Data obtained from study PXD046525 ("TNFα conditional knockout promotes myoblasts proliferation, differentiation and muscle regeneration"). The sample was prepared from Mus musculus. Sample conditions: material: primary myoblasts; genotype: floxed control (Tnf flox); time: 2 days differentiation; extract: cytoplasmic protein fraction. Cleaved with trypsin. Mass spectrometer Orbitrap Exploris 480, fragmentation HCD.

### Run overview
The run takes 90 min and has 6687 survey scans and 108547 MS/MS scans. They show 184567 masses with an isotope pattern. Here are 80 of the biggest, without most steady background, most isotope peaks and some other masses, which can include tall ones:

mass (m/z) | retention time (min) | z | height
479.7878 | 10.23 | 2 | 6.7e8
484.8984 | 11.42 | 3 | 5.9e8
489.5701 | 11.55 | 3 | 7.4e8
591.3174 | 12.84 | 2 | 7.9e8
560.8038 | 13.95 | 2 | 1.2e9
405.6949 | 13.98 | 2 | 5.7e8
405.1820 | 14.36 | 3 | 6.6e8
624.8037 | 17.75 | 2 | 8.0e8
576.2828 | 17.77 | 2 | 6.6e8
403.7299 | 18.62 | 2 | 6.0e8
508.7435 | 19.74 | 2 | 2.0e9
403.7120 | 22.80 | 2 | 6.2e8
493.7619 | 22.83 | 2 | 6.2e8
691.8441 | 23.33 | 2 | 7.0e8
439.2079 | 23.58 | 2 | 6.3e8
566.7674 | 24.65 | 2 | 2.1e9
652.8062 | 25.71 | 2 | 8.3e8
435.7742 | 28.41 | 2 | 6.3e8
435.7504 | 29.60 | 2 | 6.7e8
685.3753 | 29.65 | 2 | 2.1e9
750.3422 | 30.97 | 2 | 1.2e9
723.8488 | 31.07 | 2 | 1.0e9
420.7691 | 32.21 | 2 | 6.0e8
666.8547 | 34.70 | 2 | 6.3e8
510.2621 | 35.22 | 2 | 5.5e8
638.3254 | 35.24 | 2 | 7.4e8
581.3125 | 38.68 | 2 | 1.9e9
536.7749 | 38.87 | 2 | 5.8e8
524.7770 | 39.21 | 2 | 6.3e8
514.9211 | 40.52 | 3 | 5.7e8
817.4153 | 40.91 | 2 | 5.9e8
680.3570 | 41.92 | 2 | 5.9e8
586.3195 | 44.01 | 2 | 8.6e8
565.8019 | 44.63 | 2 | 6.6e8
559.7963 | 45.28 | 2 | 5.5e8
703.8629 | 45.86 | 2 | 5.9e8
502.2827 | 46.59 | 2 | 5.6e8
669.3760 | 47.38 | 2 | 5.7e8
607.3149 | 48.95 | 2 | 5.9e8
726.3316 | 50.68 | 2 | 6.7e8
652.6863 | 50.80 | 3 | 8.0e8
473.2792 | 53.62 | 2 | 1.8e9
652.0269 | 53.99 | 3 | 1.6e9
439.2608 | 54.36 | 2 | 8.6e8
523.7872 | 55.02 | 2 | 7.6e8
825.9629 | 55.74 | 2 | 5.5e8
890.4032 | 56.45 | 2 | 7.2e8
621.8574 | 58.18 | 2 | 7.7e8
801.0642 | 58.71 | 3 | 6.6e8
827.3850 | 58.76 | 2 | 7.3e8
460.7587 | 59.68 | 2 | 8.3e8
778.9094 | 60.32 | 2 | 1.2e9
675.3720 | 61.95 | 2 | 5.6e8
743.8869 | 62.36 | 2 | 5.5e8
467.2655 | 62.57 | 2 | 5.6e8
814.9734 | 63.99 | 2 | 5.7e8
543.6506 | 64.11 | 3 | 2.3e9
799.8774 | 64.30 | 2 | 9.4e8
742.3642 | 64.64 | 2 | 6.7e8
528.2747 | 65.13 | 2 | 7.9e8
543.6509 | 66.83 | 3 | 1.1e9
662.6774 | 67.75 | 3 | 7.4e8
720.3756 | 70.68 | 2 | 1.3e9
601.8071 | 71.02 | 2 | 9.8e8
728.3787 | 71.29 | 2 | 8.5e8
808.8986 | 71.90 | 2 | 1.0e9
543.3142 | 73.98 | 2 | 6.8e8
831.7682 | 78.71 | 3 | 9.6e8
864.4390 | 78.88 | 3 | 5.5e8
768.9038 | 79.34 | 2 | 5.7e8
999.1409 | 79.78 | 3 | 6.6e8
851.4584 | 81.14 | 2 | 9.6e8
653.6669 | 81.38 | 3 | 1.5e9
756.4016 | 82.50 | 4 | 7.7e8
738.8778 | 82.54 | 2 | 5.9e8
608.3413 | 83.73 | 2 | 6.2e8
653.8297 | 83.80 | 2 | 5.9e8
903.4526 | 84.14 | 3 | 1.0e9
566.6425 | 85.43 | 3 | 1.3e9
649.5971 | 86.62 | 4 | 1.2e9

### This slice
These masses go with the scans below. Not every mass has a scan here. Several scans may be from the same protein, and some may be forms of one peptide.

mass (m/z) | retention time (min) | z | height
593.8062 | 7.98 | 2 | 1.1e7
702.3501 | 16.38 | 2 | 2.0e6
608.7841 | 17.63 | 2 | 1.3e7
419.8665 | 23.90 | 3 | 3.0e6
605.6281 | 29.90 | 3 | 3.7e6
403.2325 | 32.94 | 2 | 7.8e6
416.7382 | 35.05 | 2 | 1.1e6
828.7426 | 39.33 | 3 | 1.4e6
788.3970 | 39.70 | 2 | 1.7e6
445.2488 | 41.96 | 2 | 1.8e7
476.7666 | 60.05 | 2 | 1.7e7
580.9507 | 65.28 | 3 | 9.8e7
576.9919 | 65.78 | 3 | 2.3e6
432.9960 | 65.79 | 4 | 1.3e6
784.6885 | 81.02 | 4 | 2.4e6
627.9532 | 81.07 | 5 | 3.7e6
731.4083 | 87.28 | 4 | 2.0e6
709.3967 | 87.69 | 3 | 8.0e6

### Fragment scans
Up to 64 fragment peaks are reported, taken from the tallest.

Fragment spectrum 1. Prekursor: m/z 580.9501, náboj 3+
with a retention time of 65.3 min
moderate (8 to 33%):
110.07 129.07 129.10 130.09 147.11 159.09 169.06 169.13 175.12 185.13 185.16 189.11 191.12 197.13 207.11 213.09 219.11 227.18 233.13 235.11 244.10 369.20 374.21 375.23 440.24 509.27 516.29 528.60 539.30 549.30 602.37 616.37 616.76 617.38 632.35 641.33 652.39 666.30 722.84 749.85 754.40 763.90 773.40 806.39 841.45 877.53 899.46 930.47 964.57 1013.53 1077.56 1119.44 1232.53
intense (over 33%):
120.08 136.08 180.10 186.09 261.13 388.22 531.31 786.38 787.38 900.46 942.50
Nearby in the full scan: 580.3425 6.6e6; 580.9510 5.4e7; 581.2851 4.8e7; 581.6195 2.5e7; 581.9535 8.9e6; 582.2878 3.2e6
Identified fragments: 175.12 y_1 +R | 369.20 y_3 +HG | 440.24 y_4 +A | 539.30 y_5 +V | 652.39 y_6 +L | 930.47 y_8 +DY | 1077.56 y_9 +F | 235.11 b_2 +YA | 207.11 a_2 | 110.07 immonium H | 120.08 immonium F | 136.08 immonium Y
Rank 1: YASGGEVFDYLVAHGR, 95%

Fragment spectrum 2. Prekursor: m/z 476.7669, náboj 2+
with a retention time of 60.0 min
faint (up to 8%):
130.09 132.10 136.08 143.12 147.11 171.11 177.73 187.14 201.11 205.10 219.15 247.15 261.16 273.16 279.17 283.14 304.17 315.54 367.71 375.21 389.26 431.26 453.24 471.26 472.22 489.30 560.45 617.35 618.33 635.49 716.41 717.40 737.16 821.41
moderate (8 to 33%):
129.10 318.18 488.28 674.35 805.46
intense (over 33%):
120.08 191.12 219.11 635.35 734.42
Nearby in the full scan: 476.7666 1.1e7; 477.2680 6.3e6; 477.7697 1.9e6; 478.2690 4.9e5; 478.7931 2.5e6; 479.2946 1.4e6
Identified fragments: 147.11 y_1 +K | 261.16 y_2 +N | 431.26 y_4 +LG | 488.28 y_5 +G | 734.42 y_7 +VF | 367.71 y_7 2+ | 805.46 y_8 +A | 219.11 b_2 +FA | 318.18 b_3 +V | 635.35 b_6 +FGL | 129.10 y_1-H2O | 130.09 y_1-NH3 | 471.26 y_5-NH3 | 618.33 y_6-NH3 | 617.35 b_6-H2O | 191.12 a_2 | 143.12 int. AV-CO | 171.11 int. AV | 205.10 int. FG | 219.15 int. VF-CO | 247.15 int. VF | 304.17 int. VFG | 120.08 immonium F
Rank 1: FAVFGLGNK, 99%

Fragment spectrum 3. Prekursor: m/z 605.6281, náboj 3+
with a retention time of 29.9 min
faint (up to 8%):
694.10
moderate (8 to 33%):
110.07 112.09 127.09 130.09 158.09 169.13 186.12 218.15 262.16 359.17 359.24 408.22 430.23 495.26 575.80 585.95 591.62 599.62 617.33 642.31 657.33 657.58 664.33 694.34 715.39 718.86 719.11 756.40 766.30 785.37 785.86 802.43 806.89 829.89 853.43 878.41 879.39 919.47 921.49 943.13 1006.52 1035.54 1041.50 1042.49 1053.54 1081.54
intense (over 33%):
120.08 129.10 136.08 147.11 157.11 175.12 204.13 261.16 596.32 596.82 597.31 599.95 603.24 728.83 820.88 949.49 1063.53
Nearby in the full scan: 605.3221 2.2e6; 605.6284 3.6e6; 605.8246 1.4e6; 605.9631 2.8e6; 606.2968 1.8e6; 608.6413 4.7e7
Identified fragments: 175.12 y_1 +R | 359.24 y_3 +LA | 617.33 y_5 +EE | 664.33 y_10 2+ | 829.89 y_13 2+ +SDE | 359.17 b_3 +RSD | 603.24 b_5 +ED | 766.30 b_6 +Y | 879.39 b_7 +L | 728.83 b_11 2+ | 785.37 b_12 2+ +L | 820.88 b_13 2+ +A | 157.11 y_1-H2O | 158.09 y_1-NH3 | 756.40 y_6-NH3 | 919.47 y_7-NH3 | 599.62 parent-H2O 3+ | 599.95 parent-NH3 3+ | 596.32 int. YLYR | 112.09 immonium R-NH3 | 136.08 immonium Y
Rank 1: RSDEDYLYREELAR, 99%
Likely interfering peptide: RPVGASFSFGGK, charge 2, m/z 605.32; its peaks: 147.11 y_1 | 204.13 y_2 | 261.16 y_3 | 408.22 y_4 | 495.26 y_5 | 715.39 b_7 | 802.43 b_8 | 949.49 b_9 | 1006.52 b_10 | 1053.54 y_11 | 1063.53 b_11

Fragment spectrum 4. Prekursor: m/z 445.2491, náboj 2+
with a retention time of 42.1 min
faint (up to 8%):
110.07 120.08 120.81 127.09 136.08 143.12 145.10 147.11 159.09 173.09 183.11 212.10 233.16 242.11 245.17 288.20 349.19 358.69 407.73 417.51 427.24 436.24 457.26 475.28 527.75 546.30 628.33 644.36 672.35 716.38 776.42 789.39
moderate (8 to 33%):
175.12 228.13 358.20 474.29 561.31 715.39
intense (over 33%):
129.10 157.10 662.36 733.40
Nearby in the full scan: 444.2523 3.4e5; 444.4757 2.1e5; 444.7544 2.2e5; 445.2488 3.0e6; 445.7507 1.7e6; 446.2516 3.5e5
Identified fragments: 175.12 y_1 +R | 288.20 y_2 +L | 474.29 y_3 +W | 561.31 y_4 +S | 662.36 y_5 +T | 733.40 y_6 +A | 157.10 b_2 +GV | 228.13 b_3 +A | 457.26 y_3-NH3 | 358.20 y_6-H2O 2+ | 407.73 y_7-H2O 2+ | 129.10 a_2 | 436.24 parent-H2O 2+ | 145.10 int. AT-CO | 173.09 int. AT | 159.09 immonium W
Rank 1: GVATSWLR, 99%

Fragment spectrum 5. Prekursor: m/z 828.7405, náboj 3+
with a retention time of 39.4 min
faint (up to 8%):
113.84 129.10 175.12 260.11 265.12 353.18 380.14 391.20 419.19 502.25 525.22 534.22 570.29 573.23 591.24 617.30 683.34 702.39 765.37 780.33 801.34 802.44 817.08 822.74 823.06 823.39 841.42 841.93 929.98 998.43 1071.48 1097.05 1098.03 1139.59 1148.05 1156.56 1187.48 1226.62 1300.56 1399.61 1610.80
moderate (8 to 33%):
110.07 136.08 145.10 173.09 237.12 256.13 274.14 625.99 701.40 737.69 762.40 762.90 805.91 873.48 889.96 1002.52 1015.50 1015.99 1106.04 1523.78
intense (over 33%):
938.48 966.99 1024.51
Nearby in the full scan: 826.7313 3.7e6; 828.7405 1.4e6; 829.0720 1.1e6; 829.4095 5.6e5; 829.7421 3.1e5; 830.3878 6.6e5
Identified fragments: 175.12 y_1 +R | 701.40 y_6 | 802.44 y_7 +T | 873.48 y_8 +A | 1002.52 y_9 +E | 1139.59 y_10 +H | 570.29 y_10 2+ | 1226.62 y_11 +S | 1523.78 y_14 +PSL | 762.40 y_14 2+ | 1610.80 y_15 +S | 805.91 y_15 2+ | 841.42 y_16 2+ +A | 889.96 y_17 2+ +P | 938.48 y_18 2+ +P | 966.99 y_19 2+ +G | 1024.51 y_20 2+ +N(+0.98) | 1106.04 y_21 2+ +Y | 737.69 y_21 3+ | 1156.56 y_22 2+ +T | 173.09 b_2 +TA | 274.14 b_3 +T | 237.12 y_4-H2O 2+ | 1015.50 y_20-H2O 2+ | 1015.99 y_20-NH3 2+ | 1097.05 y_21-H2O 2+ | 1148.05 y_22-NH3 2+ | 256.13 b_3-H2O | 419.19 b_4-H2O | 534.22 b_5-H2O | 591.24 b_6-H2O | 145.10 a_2 | 822.74 parent-H2O 3+ | 823.06 parent-NH3 3+ | 265.12 int. TY | 353.18 int. PPAS | 380.14 int. TYN(+0.98) | 110.07 immonium H | 136.08 immonium Y
Rank 1: TATYN(+0.98)GPPASPSLSHEATPLSQTR, 99%

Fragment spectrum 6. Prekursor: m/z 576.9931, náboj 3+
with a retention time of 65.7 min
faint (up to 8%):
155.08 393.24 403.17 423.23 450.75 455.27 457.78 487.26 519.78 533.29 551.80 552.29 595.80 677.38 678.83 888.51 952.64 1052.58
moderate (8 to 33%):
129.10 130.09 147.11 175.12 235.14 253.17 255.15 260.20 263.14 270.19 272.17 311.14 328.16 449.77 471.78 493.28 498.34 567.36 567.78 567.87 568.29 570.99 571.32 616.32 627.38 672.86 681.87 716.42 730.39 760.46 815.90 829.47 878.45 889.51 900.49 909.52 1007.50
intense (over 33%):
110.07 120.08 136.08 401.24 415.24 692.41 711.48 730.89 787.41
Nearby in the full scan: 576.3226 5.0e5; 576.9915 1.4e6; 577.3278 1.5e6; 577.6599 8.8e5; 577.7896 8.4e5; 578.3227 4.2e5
Identified fragments: 175.12 y_1 +R | 272.17 y_2 +P | 498.34 y_4 +LL | 627.38 y_5 +E | 787.41 y_6 +C(+57.02) | 900.49 y_7 +L | 450.75 y_7 2+ | 681.87 y_11 2+ | 730.39 y_12 2+ +P | 487.26 y_12 3+ | 270.19 b_2 +LR | 692.41 b_6 | 829.47 b_7 +H | 415.24 b_7 2+ | 471.78 b_8 2+ +L | 551.80 b_9 2+ +C(+57.02) | 616.32 b_10 2+ +E | 672.86 b_11 2+ +L | 255.15 y_2-NH3 | 568.29 y_9-NH3 2+ | 253.17 b_2-NH3 | 570.99 parent-H2O 3+ | 571.32 parent-NH3 3+ | 110.07 immonium H | 730.89 y_12 2+ isotope
Rank 1: LRPPIDHLC(+57.02)ELLPR, 99%

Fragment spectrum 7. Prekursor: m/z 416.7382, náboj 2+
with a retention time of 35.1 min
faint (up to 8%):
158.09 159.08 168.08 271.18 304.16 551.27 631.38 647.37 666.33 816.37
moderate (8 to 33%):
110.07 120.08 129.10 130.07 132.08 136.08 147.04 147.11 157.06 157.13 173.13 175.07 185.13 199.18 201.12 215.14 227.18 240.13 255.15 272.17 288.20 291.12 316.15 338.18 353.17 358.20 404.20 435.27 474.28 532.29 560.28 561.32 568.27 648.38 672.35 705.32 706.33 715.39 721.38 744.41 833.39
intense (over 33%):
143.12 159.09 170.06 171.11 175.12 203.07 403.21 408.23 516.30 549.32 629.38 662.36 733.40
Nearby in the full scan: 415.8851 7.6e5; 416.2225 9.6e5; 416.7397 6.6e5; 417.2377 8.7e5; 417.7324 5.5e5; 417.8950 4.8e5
Against scan 4, this peptide measures about 57.02 Da lighter. Recurring here: that scan's y_1, y_2, y_3, y_4, y_5 and y_6. Moved by the same mass: that scan's b_3 to 171.11 (b_2 here).
Identified fragments: 175.12 y_1 +R | 288.20 y_2 +L | 474.28 y_3 +W | 561.32 y_4 +S | 662.36 y_5 +T | 733.40 y_6 +A | 171.11 b_2 +VA | 158.09 y_1-NH3 | 271.18 y_2-NH3 | 715.39 y_6-H2O | 358.20 y_6-H2O 2+ | 143.12 a_2 | 159.09 immonium W
Rank 1: VATSWLR, 99%

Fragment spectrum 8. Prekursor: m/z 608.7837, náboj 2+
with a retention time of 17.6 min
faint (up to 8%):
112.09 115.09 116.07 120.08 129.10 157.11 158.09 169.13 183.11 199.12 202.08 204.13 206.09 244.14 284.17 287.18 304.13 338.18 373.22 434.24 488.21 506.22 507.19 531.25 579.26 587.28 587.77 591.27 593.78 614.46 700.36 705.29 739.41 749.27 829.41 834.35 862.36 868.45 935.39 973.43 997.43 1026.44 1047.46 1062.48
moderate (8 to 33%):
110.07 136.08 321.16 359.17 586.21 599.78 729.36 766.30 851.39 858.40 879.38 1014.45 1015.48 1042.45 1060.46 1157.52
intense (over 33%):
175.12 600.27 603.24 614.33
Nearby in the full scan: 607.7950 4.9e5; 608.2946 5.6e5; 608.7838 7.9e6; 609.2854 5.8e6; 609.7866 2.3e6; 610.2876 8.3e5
Against scan 3, this peptide measures about 598.31 Da lighter. Shared peaks include scan 3's b_3, b_5, b_6, b_7 and y_1.
Identified fragments: 175.12 y_1 +R | 338.18 y_2 +Y | 614.33 y_4 +YL | 729.36 y_5 +D | 858.40 y_6 +E | 973.43 y_7 +D | 1060.46 y_8 +S | 244.14 b_2 +RS | 359.17 b_3 +D | 488.21 b_4 +E | 603.24 b_5 +D | 766.30 b_6 +Y | 879.38 b_7 +L | 1042.45 b_8 +Y | 157.11 y_1-H2O | 158.09 y_1-NH3 | 321.16 y_2-NH3 | 434.24 y_3-NH3 | 586.21 b_5-NH3 | 749.27 b_6-NH3 | 862.36 b_7-NH3 | 851.39 a_7 | 1014.45 a_8 | 599.78 parent-H2O 2+ | 600.27 parent-NH3 2+ | 112.09 immonium R-NH3 | 136.08 immonium Y
Rank 1: RSDEDYLYR, 99%

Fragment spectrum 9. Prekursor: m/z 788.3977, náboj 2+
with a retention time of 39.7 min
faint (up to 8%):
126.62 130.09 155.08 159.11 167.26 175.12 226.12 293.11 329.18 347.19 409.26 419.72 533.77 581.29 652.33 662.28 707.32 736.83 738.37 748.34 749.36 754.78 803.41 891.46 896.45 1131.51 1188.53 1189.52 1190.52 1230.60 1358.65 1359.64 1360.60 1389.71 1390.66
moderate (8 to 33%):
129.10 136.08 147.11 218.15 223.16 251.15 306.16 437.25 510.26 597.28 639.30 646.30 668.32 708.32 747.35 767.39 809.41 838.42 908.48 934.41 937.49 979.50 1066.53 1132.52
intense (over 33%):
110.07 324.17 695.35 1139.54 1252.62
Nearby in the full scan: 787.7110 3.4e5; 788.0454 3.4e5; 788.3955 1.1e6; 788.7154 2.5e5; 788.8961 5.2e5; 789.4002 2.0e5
Identified fragments: 147.11 y_1 +K | 218.15 y_2 +A | 347.19 y_3 +E | 510.26 y_4 +Y | 639.30 y_5 +E | 738.37 y_6 +V | 809.41 y_7 +A | 908.48 y_8 +V | 979.50 y_9 +A | 1139.54 y_10 +C(+57.02) | 1252.62 y_11 +I | 695.35 y_12 2+ +H | 324.17 b_3 +SVH | 437.25 b_4 +I | 597.28 b_5 +C(+57.02) | 668.32 b_6 +A | 767.39 b_7 +V | 838.42 b_8 +A | 419.72 b_8 2+ | 937.49 b_9 +V | 1066.53 b_10 +E | 533.77 b_10 2+ | 1358.65 b_12 +YE | 129.10 y_1-H2O | 130.09 y_1-NH3 | 329.18 y_3-H2O | 891.46 y_8-NH3 | 306.16 b_3-H2O | 159.11 a_2 | 223.16 int. HI-CO | 251.15 int. HI | 293.11 int. EY | 110.07 immonium H | 136.08 immonium Y
Rank 1: SVHIC(+57.02)AVAVEYEAK, 99%

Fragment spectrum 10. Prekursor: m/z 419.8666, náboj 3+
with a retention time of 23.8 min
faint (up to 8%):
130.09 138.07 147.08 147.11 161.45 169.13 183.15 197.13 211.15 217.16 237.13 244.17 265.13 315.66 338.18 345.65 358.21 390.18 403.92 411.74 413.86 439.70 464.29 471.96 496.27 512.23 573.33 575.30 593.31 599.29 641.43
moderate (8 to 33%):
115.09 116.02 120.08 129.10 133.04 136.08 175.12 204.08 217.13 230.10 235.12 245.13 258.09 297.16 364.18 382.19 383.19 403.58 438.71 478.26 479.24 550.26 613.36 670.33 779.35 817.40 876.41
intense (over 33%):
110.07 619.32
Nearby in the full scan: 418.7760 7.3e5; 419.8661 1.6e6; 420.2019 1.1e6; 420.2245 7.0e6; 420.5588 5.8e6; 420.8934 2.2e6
Identified fragments: 175.12 y_1 +R | 338.18 y_2 +Y | 619.32 y_5 +PT(-18.01)T | 779.35 y_6 +C(+57.02) | 390.18 y_6 2+ | 876.41 y_7 +P | 438.71 y_7 2+ | 235.12 b_2 +HP | 382.19 b_3 +F | 479.24 b_4 +P | 364.18 b_3-H2O | 413.86 parent-H2O 3+ | 217.13 int. PF-CO | 230.10 int. PC(+57.02)-CO | 245.13 int. PF | 258.09 int. PC(+57.02) | 110.07 immonium H | 120.08 immonium F | 133.04 immonium C(cam) | 136.08 immonium Y
Rank 1: HPFPC(+57.02)PT(-18.01)TYR, 45%; HPFPC(+57.02)PTT(-18.01)YR, 45%

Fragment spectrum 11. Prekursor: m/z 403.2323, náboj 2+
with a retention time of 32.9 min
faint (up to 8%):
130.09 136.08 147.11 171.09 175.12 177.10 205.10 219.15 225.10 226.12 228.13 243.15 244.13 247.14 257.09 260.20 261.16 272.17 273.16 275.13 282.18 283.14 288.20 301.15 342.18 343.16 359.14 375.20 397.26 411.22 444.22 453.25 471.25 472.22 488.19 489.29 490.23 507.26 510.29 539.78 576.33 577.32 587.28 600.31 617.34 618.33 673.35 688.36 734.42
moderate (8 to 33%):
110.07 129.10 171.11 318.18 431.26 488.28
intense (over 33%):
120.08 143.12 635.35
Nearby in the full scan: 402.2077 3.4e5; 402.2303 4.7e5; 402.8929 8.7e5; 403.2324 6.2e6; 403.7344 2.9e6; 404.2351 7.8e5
Compared with scan 2, this peptide measures about 147.07 Da lighter. The peaks in common include scan 2's y_1, y_2, y_4 and y_7. Moved by the same mass: that scan's b_3 to 171.11 (b_2 here), b_6 to 488.28 (b_5 here).
Identified fragments: 147.11 y_1 +K | 261.16 y_2 +N | 431.26 y_4 +LG | 635.35 y_6 +FG | 734.42 y_7 +V | 171.11 b_2 +AV | 318.18 b_3 +F | 375.20 b_4 +G | 488.28 b_5 +L | 129.10 y_1-H2O | 130.09 y_1-NH3 | 243.15 y_2-H2O | 244.13 y_2-NH3 | 301.15 y_3-NH3 | 471.25 y_5-NH3 | 618.33 y_6-NH3 | 143.12 a_2 | 177.10 int. FG-CO | 205.10 int. FG | 219.15 int. VF-CO | 228.13 int. GLG | 247.14 int. VF | 342.18 int. GLGN | 120.08 immonium F
Rank 1: AVFGLGNK, 99%

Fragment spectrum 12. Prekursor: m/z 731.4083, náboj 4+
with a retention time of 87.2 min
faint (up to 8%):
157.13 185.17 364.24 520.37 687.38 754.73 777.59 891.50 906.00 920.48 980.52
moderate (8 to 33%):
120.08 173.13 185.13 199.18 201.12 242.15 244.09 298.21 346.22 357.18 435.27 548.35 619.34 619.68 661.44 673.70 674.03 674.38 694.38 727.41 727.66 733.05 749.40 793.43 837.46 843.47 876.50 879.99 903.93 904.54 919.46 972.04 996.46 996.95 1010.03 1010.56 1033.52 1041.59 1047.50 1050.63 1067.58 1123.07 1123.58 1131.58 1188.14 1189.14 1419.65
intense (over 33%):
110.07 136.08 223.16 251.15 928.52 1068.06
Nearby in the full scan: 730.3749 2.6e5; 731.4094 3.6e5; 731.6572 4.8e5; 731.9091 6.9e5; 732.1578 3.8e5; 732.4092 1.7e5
Identified fragments: 843.47 y_7 | 980.52 y_8 +H | 879.99 y_15 2+ | 928.52 y_16 2+ +P | 619.34 y_16 3+ | 1010.03 y_17 2+ +Y | 673.70 y_17 3+ | 1131.58 y_19 2+ +QD | 754.73 y_19 3+ | 1188.14 y_20 2+ +L | 891.50 y_23 3+ +LAI | 251.15 b_2 +HI | 364.24 b_3 +L | 435.27 b_4 +A | 548.35 b_5 +I | 661.44 b_6 +L | 904.54 b_8 +QD | 1067.58 b_9 +Y | 972.04 b_17 2+ | 357.18 y_6-NH3 2+ | 1123.07 y_19-NH3 2+ | 346.22 b_3-H2O | 674.38 b_12-NH3 2+ | 906.00 b_16-NH3 2+ | 223.16 a_2 | 157.13 int. LA-CO | 173.13 int. SL-CO | 185.13 int. LA | 201.12 int. SL | 242.15 int. LQ | 244.09 int. QD | 298.21 int. ILA | 110.07 immonium H | 136.08 immonium Y | 619.68 y_16 3+ isotope | 1123.58 y_19-NH3 2+ isotope
Rank 1: HILAILQDYPSLRPPIDHLCELLPR, 90%

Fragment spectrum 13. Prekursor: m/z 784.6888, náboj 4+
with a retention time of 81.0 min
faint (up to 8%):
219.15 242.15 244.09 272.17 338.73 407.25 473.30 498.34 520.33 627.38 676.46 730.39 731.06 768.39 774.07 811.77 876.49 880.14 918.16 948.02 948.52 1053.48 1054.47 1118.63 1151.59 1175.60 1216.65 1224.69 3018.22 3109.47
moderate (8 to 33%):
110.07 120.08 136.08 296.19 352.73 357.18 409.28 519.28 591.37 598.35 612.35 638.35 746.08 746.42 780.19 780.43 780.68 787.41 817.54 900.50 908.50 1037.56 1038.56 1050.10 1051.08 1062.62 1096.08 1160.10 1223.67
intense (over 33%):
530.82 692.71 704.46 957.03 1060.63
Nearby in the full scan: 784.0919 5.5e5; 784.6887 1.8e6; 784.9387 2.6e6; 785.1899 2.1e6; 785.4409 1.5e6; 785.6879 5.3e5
Relative to scan 6, the neutral mass is about 1406.77 Da heavier. Shared peaks include that scan's y_2, y_4, y_5, y_6, y_7 and y_12 2+. Moved by the same mass, divided by the ion's charge: that scan's b_7 2+ to 1118.63 (b_19 2+ here).
Identified fragments: 272.17 y_2 +PR | 498.34 y_4 +LL | 627.38 y_5 +E | 787.41 y_6 +C(+57.02) | 900.50 y_7 +L | 1037.56 y_8 +H | 519.28 y_8 2+ | 730.39 y_12 2+ | 908.50 y_15 2+ +SLR | 957.03 y_16 2+ +P | 638.35 y_16 3+ | 1038.56 y_17 2+ +Y | 692.71 y_17 3+ | 1096.08 y_18 2+ +D | 731.06 y_18 3+ | 1160.10 y_19 2+ +Q | 1216.65 y_20 2+ +L | 407.25 b_3 +RHI | 520.33 b_4 +L | 591.37 b_5 +A | 296.19 b_5 2+ | 704.46 b_6 +I | 352.73 b_6 2+ | 817.54 b_7 +L | 409.28 b_7 2+ | 473.30 b_8 2+ +Q | 1060.63 b_9 +D | 530.82 b_9 2+ | 612.35 b_10 2+ +Y | 1050.10 b_18 2+ | 1118.63 b_19 2+ +H | 746.08 b_19 3+ | 880.14 b_22 3+ +LC(+57.02)E | 948.02 y_16-H2O 2+ | 948.52 y_16-NH3 2+ | 1151.59 y_19-NH3 2+ | 676.46 a_6 | 780.19 parent-H2O 4+ | 780.43 parent-NH3 4+ | 242.15 int. LQ | 244.09 int. QD | 357.18 int. LQD | 110.07 immonium H | 136.08 immonium Y | 746.42 b_19 3+ isotope | 780.68 parent-NH3 4+ isotope
Rank 1: RHILAILQDYPSLRPPIDHLC(+57.02)ELLPR, 99%

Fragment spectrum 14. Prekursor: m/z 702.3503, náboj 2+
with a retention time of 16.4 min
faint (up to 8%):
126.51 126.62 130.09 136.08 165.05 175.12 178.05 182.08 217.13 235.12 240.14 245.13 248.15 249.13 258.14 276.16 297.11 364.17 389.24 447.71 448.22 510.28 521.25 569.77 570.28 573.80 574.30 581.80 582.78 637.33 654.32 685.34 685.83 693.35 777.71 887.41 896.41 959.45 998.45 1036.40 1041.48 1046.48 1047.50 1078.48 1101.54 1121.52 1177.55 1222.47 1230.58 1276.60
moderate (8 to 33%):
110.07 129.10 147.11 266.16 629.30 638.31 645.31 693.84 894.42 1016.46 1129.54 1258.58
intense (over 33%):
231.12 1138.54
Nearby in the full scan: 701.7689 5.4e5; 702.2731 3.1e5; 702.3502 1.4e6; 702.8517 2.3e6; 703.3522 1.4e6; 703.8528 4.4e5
Identified fragments: 175.12 y_1 +R | 637.33 y_5 | 894.42 y_7 +PC(+57.02) | 447.71 y_7 2+ | 1041.48 y_8 +F | 521.25 y_8 2+ | 1138.54 y_9 +P | 569.77 y_9 2+ | 638.31 y_10 2+ +H | 266.16 b_2 +KH | 510.28 b_4 +PF | 1121.52 y_9-NH3 | 1258.58 y_10-NH3 | 629.30 y_10-H2O 2+ | 248.15 b_2-H2O | 249.13 b_2-NH3 | 693.35 parent-H2O 2+ | 693.84 parent-NH3 2+ | 217.13 int. PF-CO | 235.12 int. HP | 245.13 int. PF | 110.07 immonium H | 136.08 immonium Y
Rank 1: KHPFPC(+57.02)PTTYR, 99%

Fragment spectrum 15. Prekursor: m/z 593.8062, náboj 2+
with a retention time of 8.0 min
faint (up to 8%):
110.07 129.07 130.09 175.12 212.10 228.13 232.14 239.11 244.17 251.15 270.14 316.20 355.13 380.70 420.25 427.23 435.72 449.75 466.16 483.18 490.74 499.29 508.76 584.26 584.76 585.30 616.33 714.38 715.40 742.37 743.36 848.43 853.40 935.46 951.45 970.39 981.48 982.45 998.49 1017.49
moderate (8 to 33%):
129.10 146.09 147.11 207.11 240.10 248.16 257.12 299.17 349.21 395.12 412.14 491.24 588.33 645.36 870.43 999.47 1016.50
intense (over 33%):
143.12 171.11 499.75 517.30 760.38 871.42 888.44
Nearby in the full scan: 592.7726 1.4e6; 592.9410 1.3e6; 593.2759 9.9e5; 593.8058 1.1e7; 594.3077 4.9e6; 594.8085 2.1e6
Identified fragments: 147.11 y_1 +K | 248.16 y_2 +T | 349.21 y_3 +T | 420.25 y_4 +A | 517.30 y_5 +P | 588.33 y_6 +A | 645.36 y_7 +G | 760.38 y_8 +N(+0.98) | 380.70 y_8 2+ | 888.44 y_9 +Q | 1016.50 y_10 +Q | 508.76 y_10 2+ | 171.11 b_2 +AV | 299.17 b_3 +Q | 427.23 b_4 +Q | 129.10 y_1-H2O | 130.09 y_1-NH3 | 742.37 y_8-H2O | 743.36 y_8-NH3 | 870.43 y_9-H2O | 871.42 y_9-NH3 | 435.72 y_9-H2O 2+ | 998.49 y_10-H2O | 999.47 y_10-NH3 | 499.75 y_10-H2O 2+ | 143.12 a_2 | 585.30 parent-NH3 2+ | 129.07 int. GA | 228.13 int. VQ | 257.12 int. QQ | 270.14 int. PAT
Rank 1: AVQQN(+0.98)GAPATTK, 99%

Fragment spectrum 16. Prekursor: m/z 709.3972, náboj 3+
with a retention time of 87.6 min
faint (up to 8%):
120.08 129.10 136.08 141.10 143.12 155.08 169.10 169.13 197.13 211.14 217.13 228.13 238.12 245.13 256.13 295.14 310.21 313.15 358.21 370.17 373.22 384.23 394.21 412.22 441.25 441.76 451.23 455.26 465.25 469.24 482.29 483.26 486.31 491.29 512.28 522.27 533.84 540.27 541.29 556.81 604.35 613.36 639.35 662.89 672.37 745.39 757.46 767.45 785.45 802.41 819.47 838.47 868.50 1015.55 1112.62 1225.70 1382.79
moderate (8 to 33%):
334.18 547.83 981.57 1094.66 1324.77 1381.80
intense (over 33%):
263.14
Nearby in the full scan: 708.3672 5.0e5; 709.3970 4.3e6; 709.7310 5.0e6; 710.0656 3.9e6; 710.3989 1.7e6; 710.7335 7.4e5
Identified fragments: 263.14 y_2 +PF | 334.18 y_3 +A | 745.39 y_8 | 802.41 y_9 +G | 639.35 y_19 3+ | 211.14 b_2 +LP | 358.21 b_3 +F | 486.31 b_4 +K | 785.45 b_7 +PTT | 441.76 b_8 2+ +P | 981.57 b_9 +V | 491.29 b_9 2+ | 1094.66 b_10 +I | 547.83 b_10 2+ | 1225.70 b_11 +M | 613.36 b_11 2+ | 1324.77 b_12 +V | 662.89 b_12 2+ | 1381.80 b_13 +G | 767.45 b_7-H2O | 384.23 b_7-H2O 2+ | 482.29 b_9-H2O 2+ | 604.35 b_11-H2O 2+ | 838.47 b_17-H2O 2+ | 757.46 a_7 | 141.10 int. AP-CO | 155.08 int. GP | 169.10 int. AP | 169.13 int. PV-CO | 197.13 int. PV | 217.13 int. IM-CO | 228.13 int. GVA | 238.12 int. PGT-H2O | 245.13 int. IM | 256.13 int. PGT | 310.21 int. PVI | 313.15 int. GPGT | 373.22 int. PFK | 412.22 int. PGTGV | 483.26 int. PGTGVA | 672.37 int. PFKPTT | 120.08 immonium F
Rank 1: LPFKPTTPVIMVGPGTGVAPF, 99%

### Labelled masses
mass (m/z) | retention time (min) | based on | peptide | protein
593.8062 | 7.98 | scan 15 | AVQQN(+0.98)GAPATTK | Elovl1
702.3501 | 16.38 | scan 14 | KHPFPC(+57.02)PTTYR | Por
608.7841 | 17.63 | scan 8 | RSDEDYLYR | Por
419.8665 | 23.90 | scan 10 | HPFPC(+57.02)PT(-18.01)TYR (site uncertain) | Por
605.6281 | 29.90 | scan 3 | RSDEDYLYREELAR | Por
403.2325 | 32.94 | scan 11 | AVFGLGNK | Por
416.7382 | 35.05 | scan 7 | VATSWLR | Por
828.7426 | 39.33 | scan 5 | TATYN(+0.98)GPPASPSLSHEATPLSQTR | Mark3
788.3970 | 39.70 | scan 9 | SVHIC(+57.02)AVAVEYEAK | Por
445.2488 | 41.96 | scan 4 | GVATSWLR | Por
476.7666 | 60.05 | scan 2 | FAVFGLGNK | Por
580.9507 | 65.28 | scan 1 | YASGGEVFDYLVAHGR | Mark3 (or a close relative)
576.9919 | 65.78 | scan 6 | LRPPIDHLC(+57.02)ELLPR | Por
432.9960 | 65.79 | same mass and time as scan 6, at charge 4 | LRPPIDHLC(+57.02)ELLPR | Por
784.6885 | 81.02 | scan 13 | RHILAILQDYPSLRPPIDHLC(+57.02)ELLPR | Por
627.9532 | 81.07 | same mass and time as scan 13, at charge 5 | RHILAILQDYPSLRPPIDHLC(+57.02)ELLPR | Por
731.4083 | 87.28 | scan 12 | HILAILQDYPSLRPPIDHLCELLPR | Por
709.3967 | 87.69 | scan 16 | LPFKPTTPVIMVGPGTGVAPF | Por

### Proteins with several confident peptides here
- Scans 1 and 5: 2 peptides of MAP/microtubule affinity-regulating kinase 3 (Mark3, Q03141). These scans cover residues 134-149 and 574-597 of its 753 residues. 1 of the peptides could also come from a close relative.
- Scans 2, 3, 4, 6, 7, 8, 9, 10, 11, 12, 13, 14 and 16: 13 peptides of NADPH--cytochrome P450 reductase (Por, P37040). These scans cover residues 168-176, 358-368, 425-450, 468-481, 488-495, 520-540 and 568-581 of its 678 residues.